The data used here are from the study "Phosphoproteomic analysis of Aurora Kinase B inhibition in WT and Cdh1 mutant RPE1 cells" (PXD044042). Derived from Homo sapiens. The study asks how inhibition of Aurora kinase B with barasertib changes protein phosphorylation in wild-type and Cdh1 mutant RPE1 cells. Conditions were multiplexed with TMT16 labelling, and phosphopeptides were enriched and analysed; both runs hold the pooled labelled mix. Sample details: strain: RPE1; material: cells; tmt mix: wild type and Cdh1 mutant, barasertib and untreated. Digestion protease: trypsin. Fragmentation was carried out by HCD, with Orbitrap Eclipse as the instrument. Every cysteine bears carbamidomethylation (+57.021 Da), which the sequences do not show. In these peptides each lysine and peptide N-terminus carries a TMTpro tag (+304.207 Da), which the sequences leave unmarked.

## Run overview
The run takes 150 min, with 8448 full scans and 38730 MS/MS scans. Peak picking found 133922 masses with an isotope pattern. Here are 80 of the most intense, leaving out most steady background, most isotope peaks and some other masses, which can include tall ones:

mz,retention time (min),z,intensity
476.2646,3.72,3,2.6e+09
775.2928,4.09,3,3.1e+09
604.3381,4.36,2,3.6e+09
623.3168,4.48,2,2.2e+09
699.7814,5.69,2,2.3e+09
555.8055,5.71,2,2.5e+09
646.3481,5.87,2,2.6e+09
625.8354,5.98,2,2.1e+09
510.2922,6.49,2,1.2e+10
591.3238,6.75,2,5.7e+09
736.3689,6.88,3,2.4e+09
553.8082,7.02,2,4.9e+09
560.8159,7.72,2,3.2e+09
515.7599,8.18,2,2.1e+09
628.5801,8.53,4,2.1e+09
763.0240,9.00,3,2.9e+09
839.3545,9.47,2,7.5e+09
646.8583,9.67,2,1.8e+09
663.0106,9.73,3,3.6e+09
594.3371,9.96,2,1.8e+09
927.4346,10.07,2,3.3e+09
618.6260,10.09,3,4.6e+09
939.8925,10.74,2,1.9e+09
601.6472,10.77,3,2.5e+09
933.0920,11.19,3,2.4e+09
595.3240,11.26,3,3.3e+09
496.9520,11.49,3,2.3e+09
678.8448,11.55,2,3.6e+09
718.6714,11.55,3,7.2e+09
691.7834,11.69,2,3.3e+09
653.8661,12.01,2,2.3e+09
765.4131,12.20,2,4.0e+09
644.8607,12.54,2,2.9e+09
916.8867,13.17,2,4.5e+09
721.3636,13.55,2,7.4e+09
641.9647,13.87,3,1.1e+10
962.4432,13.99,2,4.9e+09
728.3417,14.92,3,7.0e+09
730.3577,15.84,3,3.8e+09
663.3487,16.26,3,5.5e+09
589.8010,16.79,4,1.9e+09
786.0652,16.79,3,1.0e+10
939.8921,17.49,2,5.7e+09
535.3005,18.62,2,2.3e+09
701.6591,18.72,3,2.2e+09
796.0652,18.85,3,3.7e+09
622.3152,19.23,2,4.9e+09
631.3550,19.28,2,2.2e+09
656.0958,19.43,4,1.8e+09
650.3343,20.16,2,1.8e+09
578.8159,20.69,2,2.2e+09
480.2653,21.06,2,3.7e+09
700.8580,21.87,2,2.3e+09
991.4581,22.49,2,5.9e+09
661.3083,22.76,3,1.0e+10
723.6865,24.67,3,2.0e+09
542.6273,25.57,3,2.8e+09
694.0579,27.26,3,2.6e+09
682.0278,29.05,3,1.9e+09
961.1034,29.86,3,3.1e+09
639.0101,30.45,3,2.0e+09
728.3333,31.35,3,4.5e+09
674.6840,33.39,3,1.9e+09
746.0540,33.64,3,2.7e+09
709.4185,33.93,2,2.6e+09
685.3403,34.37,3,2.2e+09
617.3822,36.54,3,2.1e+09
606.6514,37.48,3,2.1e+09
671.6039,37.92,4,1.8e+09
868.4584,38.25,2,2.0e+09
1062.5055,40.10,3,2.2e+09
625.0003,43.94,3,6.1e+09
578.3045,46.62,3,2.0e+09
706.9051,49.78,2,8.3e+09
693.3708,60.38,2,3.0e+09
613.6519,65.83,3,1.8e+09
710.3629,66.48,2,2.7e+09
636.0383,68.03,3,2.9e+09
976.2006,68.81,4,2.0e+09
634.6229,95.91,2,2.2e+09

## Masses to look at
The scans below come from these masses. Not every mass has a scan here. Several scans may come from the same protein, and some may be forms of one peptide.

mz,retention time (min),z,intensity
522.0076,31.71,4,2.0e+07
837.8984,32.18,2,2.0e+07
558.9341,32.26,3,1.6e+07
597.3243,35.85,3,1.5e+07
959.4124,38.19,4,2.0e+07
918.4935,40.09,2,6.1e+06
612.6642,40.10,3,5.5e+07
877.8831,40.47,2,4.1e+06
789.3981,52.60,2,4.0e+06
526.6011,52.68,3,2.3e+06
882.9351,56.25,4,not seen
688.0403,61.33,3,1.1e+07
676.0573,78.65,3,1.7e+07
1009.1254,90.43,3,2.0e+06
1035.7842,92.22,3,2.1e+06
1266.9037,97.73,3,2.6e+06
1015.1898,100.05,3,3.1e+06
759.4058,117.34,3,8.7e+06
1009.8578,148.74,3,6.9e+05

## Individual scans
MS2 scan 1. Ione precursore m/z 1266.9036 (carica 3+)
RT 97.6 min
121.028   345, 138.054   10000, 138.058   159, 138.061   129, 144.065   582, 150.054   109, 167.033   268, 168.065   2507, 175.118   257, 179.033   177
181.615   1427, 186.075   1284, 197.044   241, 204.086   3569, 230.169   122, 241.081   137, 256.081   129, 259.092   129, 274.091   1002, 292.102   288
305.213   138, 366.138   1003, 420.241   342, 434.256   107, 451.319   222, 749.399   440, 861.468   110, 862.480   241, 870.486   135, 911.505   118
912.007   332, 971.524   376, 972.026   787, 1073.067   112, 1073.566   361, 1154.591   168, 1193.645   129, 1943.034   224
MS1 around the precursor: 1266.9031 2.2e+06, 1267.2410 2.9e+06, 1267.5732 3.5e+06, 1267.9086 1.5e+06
Top candidate: DITDLINNTFIR, glycosylated (about 2060 Da of glycan, composition uncertain)
ID confidence: fairly confident, 90%
Labelled peaks: 175.12 [y1+], 420.24 [b1+], 749.40 [b4+], 862.48 [b5+], 138.05 [HexNAc fragment], 144.07 [HexNAc fragment], 168.07 [HexNAc-2H2O], 186.08 [HexNAc-H2O], 204.09 [HexNAc], 274.09 [NeuAc-H2O], 292.10 [NeuAc], 366.14 [HexHexNAc], 971.52 [Y1++], 1073.07 [Y2++], 305.21 [intact tag], 972.03 [Y1++ 13C]

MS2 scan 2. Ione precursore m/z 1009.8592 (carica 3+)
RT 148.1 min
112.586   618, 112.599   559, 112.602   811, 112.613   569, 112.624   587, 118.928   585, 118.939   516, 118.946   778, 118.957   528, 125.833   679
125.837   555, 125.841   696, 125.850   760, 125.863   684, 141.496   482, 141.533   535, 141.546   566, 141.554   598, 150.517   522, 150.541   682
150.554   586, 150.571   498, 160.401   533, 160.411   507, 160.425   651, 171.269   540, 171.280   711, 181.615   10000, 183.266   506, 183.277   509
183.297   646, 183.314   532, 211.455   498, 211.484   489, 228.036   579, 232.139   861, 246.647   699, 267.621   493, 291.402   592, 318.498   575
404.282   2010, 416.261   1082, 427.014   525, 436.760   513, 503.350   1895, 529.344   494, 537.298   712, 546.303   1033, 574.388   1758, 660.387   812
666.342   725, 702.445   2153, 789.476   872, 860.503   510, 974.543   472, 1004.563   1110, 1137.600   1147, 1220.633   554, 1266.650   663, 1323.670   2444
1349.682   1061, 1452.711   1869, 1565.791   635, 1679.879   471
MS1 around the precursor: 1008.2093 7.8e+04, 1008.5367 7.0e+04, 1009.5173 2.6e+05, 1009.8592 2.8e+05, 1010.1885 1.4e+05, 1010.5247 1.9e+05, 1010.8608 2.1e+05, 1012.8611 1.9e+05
Top candidate: VVAQSTNSEEIIEGEYNTVMLAIGR
ID confidence: confident, 99%
Labelled peaks: 232.14 [y2+], 416.26 [y4+], 529.34 [y5+], 660.39 [y6+], 860.50 [y8+], 974.54 [y9+], 1137.60 [y10+], 1266.65 [y11+], 1323.67 [y12+], 1452.71 [y13+], 1565.79 [y14+], 404.28 [b1+], 503.35 [b2+], 574.39 [b3+], 702.45 [b4+], 789.48 [b5+], 1004.56 [b7+], 1220.63 [b9+], 1349.68 [b10+]

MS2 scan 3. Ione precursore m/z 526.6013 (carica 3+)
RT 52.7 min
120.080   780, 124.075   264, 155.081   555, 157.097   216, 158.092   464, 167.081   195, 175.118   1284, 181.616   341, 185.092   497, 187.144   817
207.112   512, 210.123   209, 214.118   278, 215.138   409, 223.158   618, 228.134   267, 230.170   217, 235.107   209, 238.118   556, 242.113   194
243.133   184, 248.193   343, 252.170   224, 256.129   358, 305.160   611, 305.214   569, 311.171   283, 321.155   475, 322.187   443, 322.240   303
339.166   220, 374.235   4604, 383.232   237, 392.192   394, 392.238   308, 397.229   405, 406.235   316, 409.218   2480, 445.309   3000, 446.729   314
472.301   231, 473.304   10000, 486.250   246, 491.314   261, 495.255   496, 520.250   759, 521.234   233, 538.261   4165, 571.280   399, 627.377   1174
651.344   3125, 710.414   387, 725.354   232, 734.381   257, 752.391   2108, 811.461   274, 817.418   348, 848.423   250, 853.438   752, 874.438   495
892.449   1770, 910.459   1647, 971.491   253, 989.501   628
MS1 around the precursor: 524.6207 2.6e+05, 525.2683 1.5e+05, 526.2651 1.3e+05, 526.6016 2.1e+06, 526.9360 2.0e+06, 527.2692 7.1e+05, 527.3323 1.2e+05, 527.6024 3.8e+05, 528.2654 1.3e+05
Top candidate: S[+79.9663]VPGTTLESFR
ID confidence: confident, 99%
Labelled peaks: 175.12 [y1+], 322.19 [y2+], 409.22 [y3+], 538.26 [y4+], 651.34 [y5+], 752.39 [y6+], 853.44 [y7+], 910.46 [y8+], 571.28 [b2+], 725.35 [b4+], 158.09 [y1-NH3+], 305.16 [y2-NH3+], 392.19 [y3-NH3+], 520.25 [y4-H2O+], 521.23 [y4-NH3+], 734.38 [y6-H2O+], 892.45 [y8-H2O+], 446.73 [y8-H2O++], 989.50 [y9-H2O+], 495.26 [y9-H2O++], 473.30 [b2-H3PO4+], 627.38 [b4-H3PO4+], 155.08 [int. PG], 187.14 [int. TL-CO], 207.11 [int. SF-CO], 215.14 [int. TL], 235.11 [int. SF], 238.12 [int. PGT-H2O], 243.13 [int. LE], 256.13 [int. PGT], 120.08 [immonium F], 305.21 [intact tag]

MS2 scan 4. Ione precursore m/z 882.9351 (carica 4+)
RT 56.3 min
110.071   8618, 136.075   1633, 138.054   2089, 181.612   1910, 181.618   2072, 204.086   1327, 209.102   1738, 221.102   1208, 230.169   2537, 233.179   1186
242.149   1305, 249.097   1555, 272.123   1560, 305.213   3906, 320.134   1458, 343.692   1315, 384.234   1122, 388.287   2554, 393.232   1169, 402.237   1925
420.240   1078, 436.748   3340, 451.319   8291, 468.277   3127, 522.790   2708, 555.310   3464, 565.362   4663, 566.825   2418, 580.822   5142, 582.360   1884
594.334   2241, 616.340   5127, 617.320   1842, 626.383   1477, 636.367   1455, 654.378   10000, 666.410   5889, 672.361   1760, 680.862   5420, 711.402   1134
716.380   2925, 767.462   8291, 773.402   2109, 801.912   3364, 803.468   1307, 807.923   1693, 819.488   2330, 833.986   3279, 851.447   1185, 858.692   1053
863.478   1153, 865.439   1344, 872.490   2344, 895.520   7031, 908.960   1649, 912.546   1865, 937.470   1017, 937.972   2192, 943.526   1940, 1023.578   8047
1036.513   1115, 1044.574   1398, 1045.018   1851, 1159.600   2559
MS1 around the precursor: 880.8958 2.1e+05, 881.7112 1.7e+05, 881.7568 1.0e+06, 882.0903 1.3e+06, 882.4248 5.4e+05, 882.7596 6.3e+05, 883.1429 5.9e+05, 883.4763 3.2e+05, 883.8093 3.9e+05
Top candidate: YSVLQQHAEANGVDGVDALDTAS[+79.9663]HTNK
ID confidence: confident, 99%
Labelled peaks: 451.32 [y1+], 565.36 [y2+], 666.41 [y3+], 803.47 [y4+], 402.24 [y4++], 468.28 [b1+], 555.31 [b2+], 654.38 [b3+], 767.46 [b4+], 895.52 [b5+], 1023.58 [b6+], 580.82 [b7++], 616.34 [b8++], 680.86 [b9++], 716.38 [b10++], 773.40 [b11++], 801.91 [b12++], 851.45 [b13++], 908.96 [b14++], 937.47 [b15++], 393.23 [y4-H2O++], 872.49 [y5-H3PO4+], 436.75 [y5-H3PO4++], 943.53 [y6-H3PO4+], 1044.57 [y7-H3PO4+], 522.79 [y7-H3PO4++], 1159.60 [y8-H3PO4+], 807.92 [y13-H3PO4++], 865.44 [y14-H3PO4++], 636.37 [b3-H2O+], 626.38 [a3+], 209.10 [int. HA], 242.15 [int. LQ], 272.12 [int. AEA], 110.07 [immonium H], 136.08 [immonium Y], 305.21 [intact tag], 937.97 [b15++ 13C]

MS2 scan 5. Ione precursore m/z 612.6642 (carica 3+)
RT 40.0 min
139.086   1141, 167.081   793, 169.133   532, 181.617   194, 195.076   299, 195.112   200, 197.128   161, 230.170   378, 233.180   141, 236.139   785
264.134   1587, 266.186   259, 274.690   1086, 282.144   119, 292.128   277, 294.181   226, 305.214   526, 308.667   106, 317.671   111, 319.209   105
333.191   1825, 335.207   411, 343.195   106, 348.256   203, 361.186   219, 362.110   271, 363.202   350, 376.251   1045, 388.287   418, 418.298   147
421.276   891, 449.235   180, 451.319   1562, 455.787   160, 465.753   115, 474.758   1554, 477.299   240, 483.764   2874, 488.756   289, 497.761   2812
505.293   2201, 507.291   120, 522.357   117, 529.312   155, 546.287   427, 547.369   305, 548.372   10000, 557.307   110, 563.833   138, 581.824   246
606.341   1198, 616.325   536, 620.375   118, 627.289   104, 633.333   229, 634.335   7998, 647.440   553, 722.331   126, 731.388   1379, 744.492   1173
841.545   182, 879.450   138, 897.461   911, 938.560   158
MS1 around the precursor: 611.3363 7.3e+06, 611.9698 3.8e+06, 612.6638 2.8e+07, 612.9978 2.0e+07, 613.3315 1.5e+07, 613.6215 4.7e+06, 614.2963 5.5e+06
Top candidate: AEEPPS[+79.9663]PPVPK
ID confidence: confident, 99%
Labelled peaks: 451.32 [y1+], 548.37 [y2+], 274.69 [y2++], 647.44 [y3+], 744.49 [y4+], 841.55 [y5+], 421.28 [y5++], 376.25 [b1+], 505.29 [b2+], 634.34 [b3+], 731.39 [b4+], 455.79 [y6-H3PO4++], 616.33 [b3-H2O+], 897.46 [b6-H3PO4+], 348.26 [a1+], 477.30 [a2+], 606.34 [a3+], 169.13 [int. PV-CO], 195.11 [int. PP], 197.13 [int. PV], 294.18 [int. PPV], 362.11 [int. PPS[+79.9663]], 305.21 [intact tag]

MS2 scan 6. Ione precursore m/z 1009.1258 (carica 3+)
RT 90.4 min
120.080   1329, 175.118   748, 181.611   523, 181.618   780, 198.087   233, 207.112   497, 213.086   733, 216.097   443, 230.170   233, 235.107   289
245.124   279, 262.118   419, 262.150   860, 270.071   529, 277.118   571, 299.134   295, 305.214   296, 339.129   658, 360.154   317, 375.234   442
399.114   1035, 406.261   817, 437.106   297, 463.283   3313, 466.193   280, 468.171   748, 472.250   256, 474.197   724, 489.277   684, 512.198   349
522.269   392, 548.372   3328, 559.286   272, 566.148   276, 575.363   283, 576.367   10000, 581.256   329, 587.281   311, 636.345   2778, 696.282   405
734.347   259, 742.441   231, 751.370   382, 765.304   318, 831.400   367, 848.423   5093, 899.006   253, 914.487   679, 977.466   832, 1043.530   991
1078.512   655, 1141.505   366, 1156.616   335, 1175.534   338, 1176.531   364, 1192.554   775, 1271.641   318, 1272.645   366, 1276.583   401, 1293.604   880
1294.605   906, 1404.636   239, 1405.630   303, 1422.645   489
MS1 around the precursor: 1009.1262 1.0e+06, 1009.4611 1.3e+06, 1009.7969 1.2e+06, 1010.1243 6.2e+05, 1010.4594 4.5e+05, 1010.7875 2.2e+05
Top candidate: TGIPS[+79.9663]GDELDSFETNTEPDFNISR
ID confidence: confident, 99%
Labelled peaks: 175.12 [y1+], 262.15 [y2+], 375.23 [y3+], 489.28 [y4+], 636.35 [y5+], 751.37 [y6+], 848.42 [y7+], 977.47 [y8+], 1078.51 [y9+], 1192.55 [y10+], 1293.60 [y11+], 1422.65 [y12+], 406.26 [b1+], 463.28 [b2+], 576.37 [b3+], 1141.51 [b8+], 245.12 [y2-NH3+], 472.25 [y4-NH3+], 734.35 [y6-NH3+], 831.40 [y7-NH3+], 1175.53 [y10-NH3+], 1276.58 [y11-NH3+], 1404.64 [y12-H2O+], 1405.63 [y12-NH3+], 742.44 [b5-H3PO4+], 914.49 [b7-H3PO4+], 1043.53 [b8-H3PO4+], 1156.62 [b9-H3PO4+], 1271.64 [b10-H3PO4+], 548.37 [a3+], 198.09 [int. TN-H2O], 207.11 [int. SF-CO], 213.09 [int. PD], 216.10 [int. TN], 235.11 [int. SF], 262.12 [int. FN], 277.12 [int. FE], 360.15 [int. PDF], 437.11 [int. PS[+79.9663]GD], 474.20 [int. PDFN], 566.15 [int. PS[+79.9663]GDE], 587.28 [int. PDFNI], 120.08 [immonium F], 305.21 [intact tag], 1176.53 [y10-NH3+ 13C], 1272.65 [b10-H3PO4+ 13C], 1294.61 [y11+ 13C]

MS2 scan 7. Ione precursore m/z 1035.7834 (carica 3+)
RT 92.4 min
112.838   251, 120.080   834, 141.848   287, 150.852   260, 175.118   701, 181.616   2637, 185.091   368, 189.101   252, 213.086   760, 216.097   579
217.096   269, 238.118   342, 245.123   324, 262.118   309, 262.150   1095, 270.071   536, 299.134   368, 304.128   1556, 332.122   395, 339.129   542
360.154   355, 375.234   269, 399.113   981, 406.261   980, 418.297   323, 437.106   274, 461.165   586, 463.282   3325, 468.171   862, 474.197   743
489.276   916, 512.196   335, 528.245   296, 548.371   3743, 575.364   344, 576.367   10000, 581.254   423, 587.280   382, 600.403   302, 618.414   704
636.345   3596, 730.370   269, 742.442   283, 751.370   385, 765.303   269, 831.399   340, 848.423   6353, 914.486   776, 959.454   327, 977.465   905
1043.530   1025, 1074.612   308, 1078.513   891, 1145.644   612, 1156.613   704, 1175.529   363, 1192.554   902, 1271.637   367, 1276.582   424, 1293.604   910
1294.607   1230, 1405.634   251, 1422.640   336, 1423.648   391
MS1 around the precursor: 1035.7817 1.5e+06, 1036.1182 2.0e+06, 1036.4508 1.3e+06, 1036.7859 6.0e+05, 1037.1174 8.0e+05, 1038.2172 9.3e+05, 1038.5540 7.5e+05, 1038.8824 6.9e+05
Compared with scan 6, the neutral mass is about 79.97 Da heavier. The peaks in common include scan 6's y5+, y6+, y7+, y8+, y9+, y10+, y11+ and y12+.
Top candidate: TGIPS[+79.9663]GDELDS[+79.9663]FETNTEPDFNISR
ID confidence: confident, 99%
Labelled peaks: 175.12 [y1+], 262.15 [y2+], 375.23 [y3+], 489.28 [y4+], 636.35 [y5+], 751.37 [y6+], 848.42 [y7+], 977.47 [y8+], 1078.51 [y9+], 1192.55 [y10+], 1293.60 [y11+], 1422.64 [y12+], 406.26 [b1+], 463.28 [b2+], 576.37 [b3+], 245.12 [y2-NH3+], 831.40 [y7-NH3+], 959.45 [y8-H2O+], 1175.53 [y10-NH3+], 1276.58 [y11-NH3+], 742.44 [b5-H3PO4+], 914.49 [b7-H3PO4+], 1043.53 [b8-H3PO4+], 1156.61 [b9-H3PO4+], 1271.64 [b10-H3PO4+], 548.37 [a3+], 185.09 [int. PD-CO], 213.09 [int. PD], 216.10 [int. TN], 262.12 [int. FN], 360.15 [int. PDF], 437.11 [int. PS[+79.9663]GD], 474.20 [int. PDFN], 587.28 [int. PDFNI], 120.08 [immonium F], 1294.61 [y11+ 13C], 1423.65 [y12+ 13C]

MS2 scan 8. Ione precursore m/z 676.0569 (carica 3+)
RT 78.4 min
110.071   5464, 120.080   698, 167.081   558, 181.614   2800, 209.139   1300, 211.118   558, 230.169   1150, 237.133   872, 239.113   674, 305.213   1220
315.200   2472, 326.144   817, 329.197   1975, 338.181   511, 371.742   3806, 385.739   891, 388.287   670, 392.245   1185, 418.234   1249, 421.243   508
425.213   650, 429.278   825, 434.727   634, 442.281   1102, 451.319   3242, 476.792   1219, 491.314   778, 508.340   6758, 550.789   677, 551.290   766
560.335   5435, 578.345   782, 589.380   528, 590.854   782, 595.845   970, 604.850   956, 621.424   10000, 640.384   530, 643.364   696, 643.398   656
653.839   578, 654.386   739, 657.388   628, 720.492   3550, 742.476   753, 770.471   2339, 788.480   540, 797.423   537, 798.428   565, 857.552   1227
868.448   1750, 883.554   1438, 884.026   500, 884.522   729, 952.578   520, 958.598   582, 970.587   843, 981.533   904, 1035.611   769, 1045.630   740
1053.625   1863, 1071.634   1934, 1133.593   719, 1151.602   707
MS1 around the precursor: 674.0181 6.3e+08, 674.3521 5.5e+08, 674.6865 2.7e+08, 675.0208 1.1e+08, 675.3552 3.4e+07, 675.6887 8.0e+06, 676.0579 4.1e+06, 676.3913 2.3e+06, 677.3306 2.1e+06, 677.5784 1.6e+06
Top candidate: SVS[+79.9663]PLLSTHVLGK
ID confidence: confident, 99%
Labelled peaks: 451.32 [y1+], 508.34 [y2+], 621.42 [y3+], 720.49 [y4+], 857.55 [y5+], 429.28 [y5++], 958.60 [y6+], 1045.63 [y7+], 392.25 [b1+], 491.31 [b2+], 868.45 [b5+], 981.53 [b6+], 653.84 [b9++], 560.34 [b3-H3PO4+], 657.39 [b4-H3PO4+], 770.47 [b5-H3PO4+], 883.55 [b6-H3PO4+], 970.59 [b7-H3PO4+], 1071.63 [b8-H3PO4+], 1151.60 [b8-H2O+], 604.85 [b9-H3PO4++], 654.39 [b10-H3PO4++], 643.40 [prec-H3PO4+++], 209.14 [int. HV-CO], 211.12 [int. TH-CO], 237.13 [int. HV], 239.11 [int. TH], 326.14 [int. STH], 338.18 [int. THV], 425.21 [int. STHV], 110.07 [immonium H], 305.21 [intact tag]

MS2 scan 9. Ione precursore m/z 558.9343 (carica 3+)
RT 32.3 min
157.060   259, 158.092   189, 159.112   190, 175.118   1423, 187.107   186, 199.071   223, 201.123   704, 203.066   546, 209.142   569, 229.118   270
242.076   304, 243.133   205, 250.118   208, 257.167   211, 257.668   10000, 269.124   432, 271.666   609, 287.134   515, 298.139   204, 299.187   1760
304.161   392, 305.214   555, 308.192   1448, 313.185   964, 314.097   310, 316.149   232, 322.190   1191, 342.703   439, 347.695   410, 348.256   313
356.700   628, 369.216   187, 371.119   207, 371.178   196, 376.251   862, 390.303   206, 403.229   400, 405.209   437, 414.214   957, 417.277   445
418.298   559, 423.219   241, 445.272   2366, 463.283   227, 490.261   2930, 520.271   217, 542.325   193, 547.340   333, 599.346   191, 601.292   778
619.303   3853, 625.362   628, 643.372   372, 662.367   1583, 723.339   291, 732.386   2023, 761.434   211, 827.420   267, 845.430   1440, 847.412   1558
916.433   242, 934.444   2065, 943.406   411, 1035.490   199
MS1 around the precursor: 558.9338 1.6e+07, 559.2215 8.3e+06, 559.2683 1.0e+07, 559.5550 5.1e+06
Top candidate: AS[+79.9663]PTSDIESVER
ID confidence: confident, 99%
Labelled peaks: 175.12 [y1+], 304.16 [y2+], 403.23 [y3+], 490.26 [y4+], 619.30 [y5+], 732.39 [y6+], 847.41 [y7+], 934.44 [y8+], 1035.49 [y9+], 376.25 [b1+], 943.41 [b6+], 158.09 [y1-NH3+], 287.13 [y2-NH3+], 601.29 [y5-H2O+], 916.43 [y8-H2O+], 445.27 [b2-H3PO4+], 542.33 [b3-H3PO4+], 643.37 [b4-H3PO4+], 723.34 [b4-H2O+], 845.43 [b6-H3PO4+], 348.26 [a1+], 159.11 [int. SV-CO], 187.11 [int. SV], 201.12 [int. DI-CO], 203.07 [int. SD], 229.12 [int. DI], 243.13 [int. IE], 298.14 [int. SDI-H2O], 316.15 [int. SDI], 305.21 [intact tag]

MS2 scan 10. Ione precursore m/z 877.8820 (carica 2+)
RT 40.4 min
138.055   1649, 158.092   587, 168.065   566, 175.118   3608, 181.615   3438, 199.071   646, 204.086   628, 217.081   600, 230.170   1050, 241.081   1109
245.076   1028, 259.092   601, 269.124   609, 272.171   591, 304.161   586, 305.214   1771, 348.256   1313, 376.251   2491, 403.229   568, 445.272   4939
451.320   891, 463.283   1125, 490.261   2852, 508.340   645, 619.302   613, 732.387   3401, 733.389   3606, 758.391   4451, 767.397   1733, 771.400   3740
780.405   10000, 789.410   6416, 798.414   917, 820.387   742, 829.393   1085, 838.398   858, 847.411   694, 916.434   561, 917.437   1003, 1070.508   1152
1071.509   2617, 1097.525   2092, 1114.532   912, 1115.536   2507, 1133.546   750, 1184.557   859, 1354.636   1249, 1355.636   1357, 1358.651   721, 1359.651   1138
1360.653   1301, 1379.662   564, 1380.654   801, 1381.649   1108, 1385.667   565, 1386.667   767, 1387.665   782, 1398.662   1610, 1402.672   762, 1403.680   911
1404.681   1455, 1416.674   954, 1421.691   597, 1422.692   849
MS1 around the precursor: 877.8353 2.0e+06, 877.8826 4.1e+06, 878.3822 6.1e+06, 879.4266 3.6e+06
Relative to scan 9, the neutral mass is about 79.97 Da heavier. The peaks in common include that scan's b1+, y1+, y2+, y3+, y4+, y5+, y6+ and y7+.
Top candidate: AS[+79.9663]PTS[+79.9663]DIESVER
ID confidence: fairly confident, 85%
Lower-ranked matches: AS[+79.9663]PT[+79.9663]SDIESVER [doubtful, 10%]
Localization is not certain.
Labelled peaks (top candidate): 175.12 [y1+], 304.16 [y2+], 403.23 [y3+], 490.26 [y4+], 619.30 [y5+], 732.39 [y6+], 847.41 [y7+], 376.25 [b1+], 158.09 [y1-NH3+], 916.43 [y8-H3PO4+], 1114.53 [y10-H3PO4+], 445.27 [b2-H3PO4+], 348.26 [a1+], 305.21 [intact tag]

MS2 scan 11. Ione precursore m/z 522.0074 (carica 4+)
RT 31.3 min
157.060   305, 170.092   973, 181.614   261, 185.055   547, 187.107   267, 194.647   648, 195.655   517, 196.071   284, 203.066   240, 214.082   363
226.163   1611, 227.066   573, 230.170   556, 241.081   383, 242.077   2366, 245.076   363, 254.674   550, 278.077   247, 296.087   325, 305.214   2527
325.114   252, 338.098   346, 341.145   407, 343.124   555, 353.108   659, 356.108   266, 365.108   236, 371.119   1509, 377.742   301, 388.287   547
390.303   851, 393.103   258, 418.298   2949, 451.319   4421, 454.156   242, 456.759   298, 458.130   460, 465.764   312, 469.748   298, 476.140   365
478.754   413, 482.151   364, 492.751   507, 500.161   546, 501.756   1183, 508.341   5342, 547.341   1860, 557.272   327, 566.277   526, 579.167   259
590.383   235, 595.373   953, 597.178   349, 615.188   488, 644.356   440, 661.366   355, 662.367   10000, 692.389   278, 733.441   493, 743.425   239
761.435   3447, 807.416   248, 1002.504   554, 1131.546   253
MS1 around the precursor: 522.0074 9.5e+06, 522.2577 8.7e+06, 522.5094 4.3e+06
Top candidate: no reliable match

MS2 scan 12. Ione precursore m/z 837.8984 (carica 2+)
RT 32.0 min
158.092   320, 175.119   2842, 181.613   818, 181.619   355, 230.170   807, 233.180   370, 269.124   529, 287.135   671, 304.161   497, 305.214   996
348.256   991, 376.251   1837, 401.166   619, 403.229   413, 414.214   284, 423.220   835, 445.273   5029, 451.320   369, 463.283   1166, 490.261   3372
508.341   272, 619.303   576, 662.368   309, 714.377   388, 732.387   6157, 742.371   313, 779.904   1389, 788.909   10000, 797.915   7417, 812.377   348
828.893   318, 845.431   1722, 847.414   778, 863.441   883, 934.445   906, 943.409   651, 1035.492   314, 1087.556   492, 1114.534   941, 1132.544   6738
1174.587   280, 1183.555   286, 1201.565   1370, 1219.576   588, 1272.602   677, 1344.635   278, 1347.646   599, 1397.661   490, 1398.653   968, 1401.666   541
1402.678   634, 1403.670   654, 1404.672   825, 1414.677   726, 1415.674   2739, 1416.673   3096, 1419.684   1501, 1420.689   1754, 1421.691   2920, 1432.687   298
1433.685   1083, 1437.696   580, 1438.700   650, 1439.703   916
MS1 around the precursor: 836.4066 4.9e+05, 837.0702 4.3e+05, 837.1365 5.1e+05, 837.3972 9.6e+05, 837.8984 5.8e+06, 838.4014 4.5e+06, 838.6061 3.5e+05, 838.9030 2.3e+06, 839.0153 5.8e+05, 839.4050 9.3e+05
Same neutral mass as scan 9, at another charge and at about the same time. Shared peaks include that scan's y2+, y3+, y4+, y5+, y6+, y7+, y8+ and y9+.
Top candidate: AS[+79.9663]PTSDIESVER
ID confidence: confident, 99%
Labelled peaks: 175.12 [y1+], 304.16 [y2+], 403.23 [y3+], 490.26 [y4+], 619.30 [y5+], 732.39 [y6+], 847.41 [y7+], 934.45 [y8+], 1035.49 [y9+], 1132.54 [y10+], 376.25 [b1+], 943.41 [b6+], 158.09 [y1-NH3+], 287.14 [y2-NH3+], 714.38 [y6-H2O+], 1114.53 [y10-H2O+], 1201.57 [y11-H3PO4+], 445.27 [b2-H3PO4+], 845.43 [b6-H3PO4+], 1087.56 [b8-H3PO4+], 1174.59 [b9-H3PO4+], 348.26 [a1+], 788.91 [prec-H3PO4++], 828.89 [prec-H2O++], 401.17 [int. PTSD], 305.21 [intact tag]

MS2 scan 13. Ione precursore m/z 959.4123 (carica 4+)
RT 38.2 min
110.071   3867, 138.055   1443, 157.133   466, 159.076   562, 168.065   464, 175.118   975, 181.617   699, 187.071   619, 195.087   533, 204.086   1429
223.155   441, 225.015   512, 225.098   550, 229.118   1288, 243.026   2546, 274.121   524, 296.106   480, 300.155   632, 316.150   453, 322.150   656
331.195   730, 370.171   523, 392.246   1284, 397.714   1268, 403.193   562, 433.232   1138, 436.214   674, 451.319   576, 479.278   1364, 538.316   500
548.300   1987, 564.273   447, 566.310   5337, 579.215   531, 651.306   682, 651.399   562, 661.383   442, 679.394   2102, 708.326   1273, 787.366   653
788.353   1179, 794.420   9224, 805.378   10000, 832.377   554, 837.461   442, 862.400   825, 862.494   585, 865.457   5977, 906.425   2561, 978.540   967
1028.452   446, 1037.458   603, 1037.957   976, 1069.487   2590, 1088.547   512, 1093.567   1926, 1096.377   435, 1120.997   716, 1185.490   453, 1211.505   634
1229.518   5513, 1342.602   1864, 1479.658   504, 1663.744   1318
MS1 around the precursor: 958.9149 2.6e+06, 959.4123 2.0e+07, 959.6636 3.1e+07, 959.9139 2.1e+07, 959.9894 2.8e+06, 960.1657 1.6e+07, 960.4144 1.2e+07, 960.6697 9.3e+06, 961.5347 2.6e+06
Top candidate: SSSLDALDADSEGEGHS[+79.9663]EPSHICYTPGSQSSSR
ID confidence: fairly confident, 95%
Labelled peaks: 175.12 [y1+], 436.21 [y4+], 564.27 [y5+], 651.31 [y6+], 708.33 [y7+], 805.38 [y8+], 403.19 [y8++], 906.43 [y9+], 1069.49 [y10+], 1229.52 [y11+], 1342.60 [y12+], 1479.66 [y13+], 1663.74 [y15+], 832.38 [y15++], 392.25 [b1+], 479.28 [b2+], 566.31 [b3+], 679.39 [b4+], 794.42 [b5+], 865.46 [b6+], 978.54 [b7+], 1093.57 [b8+], 787.37 [y8-H2O+], 788.35 [y8-NH3+], 1211.51 [y11-H2O+], 1028.45 [y19-H3PO4++], 548.30 [b3-H2O+], 661.38 [b4-H2O+], 1037.46 [b18-H3PO4++], 538.32 [a3+], 651.40 [a4+], 837.46 [a6+], 159.08 [int. DA-CO], 187.07 [int. DA], 195.09 [int. GH], 225.10 [int. SH], 229.12 [int. LD], 274.12 [int. IC], 300.16 [int. LDA], 316.15 [int. SLD], 322.15 [int. PSH], 370.17 [int. PGSQ], 110.07 [immonium H], 1037.96 [b18-H3PO4++ 13C]

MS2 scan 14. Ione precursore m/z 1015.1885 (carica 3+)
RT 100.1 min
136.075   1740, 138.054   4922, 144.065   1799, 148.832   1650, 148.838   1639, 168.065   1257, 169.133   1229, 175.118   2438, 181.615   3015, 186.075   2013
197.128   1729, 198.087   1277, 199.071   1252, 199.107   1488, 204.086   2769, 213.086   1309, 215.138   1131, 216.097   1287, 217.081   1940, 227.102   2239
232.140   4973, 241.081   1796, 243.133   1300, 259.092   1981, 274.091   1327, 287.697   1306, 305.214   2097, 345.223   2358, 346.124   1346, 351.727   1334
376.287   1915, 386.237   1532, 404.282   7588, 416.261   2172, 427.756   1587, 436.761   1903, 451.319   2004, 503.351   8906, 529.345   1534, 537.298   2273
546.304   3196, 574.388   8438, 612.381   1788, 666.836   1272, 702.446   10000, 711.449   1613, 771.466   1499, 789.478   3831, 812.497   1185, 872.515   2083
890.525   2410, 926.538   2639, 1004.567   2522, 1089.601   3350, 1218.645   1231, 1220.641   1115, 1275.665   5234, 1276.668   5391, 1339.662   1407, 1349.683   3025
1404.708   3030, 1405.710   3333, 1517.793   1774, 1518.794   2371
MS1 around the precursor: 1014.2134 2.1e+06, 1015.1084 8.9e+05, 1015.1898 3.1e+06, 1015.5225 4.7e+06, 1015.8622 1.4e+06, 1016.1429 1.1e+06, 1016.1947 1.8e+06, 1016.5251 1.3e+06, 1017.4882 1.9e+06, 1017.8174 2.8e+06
Relative to scan 2, the neutral mass is about 15.99 Da heavier. Shared peaks include scan 2's b4+, b5+, b7+, b9+, b10+, y2+, y4+ and y5+. Shifted by that mass: scan 2's y12+ to 1339.66.
Top candidate: VVAQSTNSEEIIEGEYNTVM[+15.9949]LAIGR
ID confidence: confident, 99%
Labelled peaks: 175.12 [y1+], 232.14 [y2+], 345.22 [y3+], 416.26 [y4+], 529.35 [y5+], 1339.66 [y12+], 404.28 [b1+], 503.35 [b2+], 574.39 [b3+], 702.45 [b4+], 789.48 [b5+], 890.53 [b6+], 1004.57 [b7+], 1220.64 [b9+], 1349.68 [b10+], 612.38 [y6-CH4SO+], 711.45 [y7-CH4SO+], 812.50 [y8-CH4SO+], 926.54 [y9-CH4SO+], 1089.60 [y10-CH4SO+], 1218.65 [y11-CH4SO+], 1275.67 [y12-CH4SO+], 1404.71 [y13-CH4SO+], 1517.79 [y14-CH4SO+], 771.47 [b5-H2O+], 872.52 [b6-H2O+], 376.29 [a1+], 198.09 [int. QS-H2O], 199.07 [int. SE-H2O], 215.14 [int. EI-CO], 216.10 [int. QS], 217.08 [int. SE], 241.08 [int. EE-H2O], 243.13 [int. EI], 259.09 [int. EE], 346.12 [int. SEE], 136.08 [immonium Y], 305.21 [intact tag], 1276.67 [y12-CH4SO+ 13C], 1405.71 [y13-CH4SO+ 13C], 1518.79 [y14-CH4SO+ 13C]

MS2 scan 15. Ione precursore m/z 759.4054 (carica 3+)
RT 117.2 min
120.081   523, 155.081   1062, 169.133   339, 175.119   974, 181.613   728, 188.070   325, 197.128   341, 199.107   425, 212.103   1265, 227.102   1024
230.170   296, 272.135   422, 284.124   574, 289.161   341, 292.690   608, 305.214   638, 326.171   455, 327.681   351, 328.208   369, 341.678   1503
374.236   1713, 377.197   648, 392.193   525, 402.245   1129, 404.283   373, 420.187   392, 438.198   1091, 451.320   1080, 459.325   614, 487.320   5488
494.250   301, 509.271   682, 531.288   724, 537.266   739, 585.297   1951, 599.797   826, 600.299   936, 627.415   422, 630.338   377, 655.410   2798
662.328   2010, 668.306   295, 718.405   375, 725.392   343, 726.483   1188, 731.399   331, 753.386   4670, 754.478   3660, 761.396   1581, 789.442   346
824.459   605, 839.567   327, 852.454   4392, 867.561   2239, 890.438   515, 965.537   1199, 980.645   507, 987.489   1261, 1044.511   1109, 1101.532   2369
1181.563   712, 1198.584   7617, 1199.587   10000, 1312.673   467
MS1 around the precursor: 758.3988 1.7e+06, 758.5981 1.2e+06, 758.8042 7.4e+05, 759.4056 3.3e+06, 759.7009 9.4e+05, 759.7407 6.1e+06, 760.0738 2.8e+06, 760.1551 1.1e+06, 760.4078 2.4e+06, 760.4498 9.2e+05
Top candidate: S[+79.9663]LPAVLLPGGPEVMELNR
ID confidence: confident, 99%
Labelled peaks: 175.12 [y1+], 289.16 [y2+], 402.25 [y3+], 531.29 [y4+], 662.33 [y5+], 761.40 [y6+], 890.44 [y7+], 987.49 [y8+], 494.25 [y8++], 1044.51 [y9+], 1101.53 [y10+], 1198.58 [y11+], 599.80 [y11++], 585.30 [b2+], 753.39 [b4+], 852.45 [b5+], 965.54 [b6+], 272.14 [y2-NH3+], 1181.56 [y11-NH3+], 487.32 [b2-H3PO4+], 655.41 [b4-H3PO4+], 754.48 [b5-H3PO4+], 867.56 [b6-H3PO4+], 980.65 [b7-H3PO4+], 725.39 [a4+], 824.46 [a5+], 155.08 [int. PG], 199.11 [int. PE-CO], 212.10 [int. PGG], 227.10 [int. PE], 284.12 [int. GPE], 326.17 [int. PEV], 438.20 [int. PGGPE], 537.27 [int. PGGPEV], 305.21 [intact tag], 600.30 [y11++ 13C], 1199.59 [y11+ 13C]

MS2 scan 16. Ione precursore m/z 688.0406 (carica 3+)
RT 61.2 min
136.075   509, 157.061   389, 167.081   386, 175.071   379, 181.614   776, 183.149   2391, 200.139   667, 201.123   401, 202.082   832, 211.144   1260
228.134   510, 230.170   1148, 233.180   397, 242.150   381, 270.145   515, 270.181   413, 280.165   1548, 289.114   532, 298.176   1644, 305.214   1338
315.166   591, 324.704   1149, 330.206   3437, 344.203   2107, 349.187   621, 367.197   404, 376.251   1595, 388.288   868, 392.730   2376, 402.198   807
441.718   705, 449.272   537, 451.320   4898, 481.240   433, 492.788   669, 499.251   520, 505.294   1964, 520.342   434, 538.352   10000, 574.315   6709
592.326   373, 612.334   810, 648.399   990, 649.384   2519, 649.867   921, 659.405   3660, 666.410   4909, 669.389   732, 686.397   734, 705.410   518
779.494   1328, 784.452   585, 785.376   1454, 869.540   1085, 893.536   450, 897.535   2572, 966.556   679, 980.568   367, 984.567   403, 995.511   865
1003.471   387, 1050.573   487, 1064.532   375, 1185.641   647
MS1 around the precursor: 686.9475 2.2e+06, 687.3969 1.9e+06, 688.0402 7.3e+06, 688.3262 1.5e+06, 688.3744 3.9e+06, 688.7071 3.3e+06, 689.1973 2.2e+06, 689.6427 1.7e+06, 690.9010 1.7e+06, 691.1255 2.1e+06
Top candidate: AES[+79.9663]LPLSSNLQSK
ID confidence: confident, 99%
Labelled peaks: 451.32 [y1+], 538.35 [y2+], 666.41 [y3+], 779.49 [y4+], 893.54 [y5+], 980.57 [y6+], 376.25 [b1+], 505.29 [b2+], 785.38 [b4+], 995.51 [b6+], 520.34 [y2-H2O+], 648.40 [y3-H2O+], 649.38 [y3-NH3+], 324.70 [y3-H2O++], 1050.57 [y7-NH3+], 574.32 [b3-H3PO4+], 784.45 [b5-H3PO4+], 897.54 [b6-H3PO4+], 984.57 [b7-H3PO4+], 1064.53 [b7-H2O+], 1185.64 [b9-H3PO4+], 157.06 [int. SS-H2O], 175.07 [int. SS], 183.15 [int. LP-CO], 200.14 [int. NL-CO], 201.12 [int. LS], 202.08 [int. SN], 211.14 [int. LP], 228.13 [int. NL], 242.15 [int. LQ], 280.17 [int. PLS-H2O], 289.11 [int. SSN], 298.18 [int. PLS], 315.17 [int. SNL], 402.20 [int. LSSN], 499.25 [int. PLSSN], 612.33 [int. PLSSNL], 305.21 [intact tag]

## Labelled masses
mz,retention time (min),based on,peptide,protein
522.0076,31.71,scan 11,unlabelled,-
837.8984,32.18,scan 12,AS[+79.9663]PTSDIESVER,DCAF5
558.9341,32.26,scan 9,AS[+79.9663]PTSDIESVER,DCAF5
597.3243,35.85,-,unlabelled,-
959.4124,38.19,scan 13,SSSLDALDADSEGEGHS[+79.9663]EPSHICYTPGSQSSSR,ARHGEF28
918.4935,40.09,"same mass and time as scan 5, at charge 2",AEEPPS[+79.9663]PPVPK,DCAF5
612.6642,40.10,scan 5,AEEPPS[+79.9663]PPVPK,DCAF5
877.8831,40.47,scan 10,AS[+79.9663]PTS[+79.9663]DIESVER (site uncertain),DCAF5
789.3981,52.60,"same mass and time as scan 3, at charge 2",S[+79.9663]VPGTTLESFR,ARHGEF28
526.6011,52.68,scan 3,S[+79.9663]VPGTTLESFR,ARHGEF28
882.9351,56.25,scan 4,YSVLQQHAEANGVDGVDALDTAS[+79.9663]HTNK,SORT1
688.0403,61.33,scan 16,AES[+79.9663]LPLSSNLQSK,ARHGEF28
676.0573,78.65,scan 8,SVS[+79.9663]PLLSTHVLGK,MSANTD3
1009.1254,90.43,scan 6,TGIPS[+79.9663]GDELDSFETNTEPDFNISR,ARHGEF28
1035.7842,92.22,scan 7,TGIPS[+79.9663]GDELDS[+79.9663]FETNTEPDFNISR,ARHGEF28
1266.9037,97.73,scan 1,DITDLINNTFIR plus an N-glycan near 2060 Da; its composition is open,SORT1
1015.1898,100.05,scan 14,VVAQSTNSEEIIEGEYNTVM[+15.9949]LAIGR,TXNRD1
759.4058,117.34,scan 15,S[+79.9663]LPAVLLPGGPEVMELNR,ARHGEF28
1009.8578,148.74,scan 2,VVAQSTNSEEIIEGEYNTVMLAIGR,TXNRD1

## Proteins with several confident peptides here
- Scans 1 and 4: 2 peptides of Sortilin (SORT1, Q99523). These scans cover residues 156-167 and 792-818 of its 831 residues.
- Scans 3, 6, 7, 13, 15 and 16: 5 peptides of Rho guanine nucleotide exchange factor 28 (ARHGEF28, Q8N1W1). These scans cover residues 476-545, 758-768 and 1538-1555 of its 1705 residues.
- Scans 5, 9, 10 and 12: 2 peptides of DDB1- and CUL4-associated factor 5 (DCAF5, Q96JK2). These scans cover residues 647-658 and 789-799 of its 942 residues.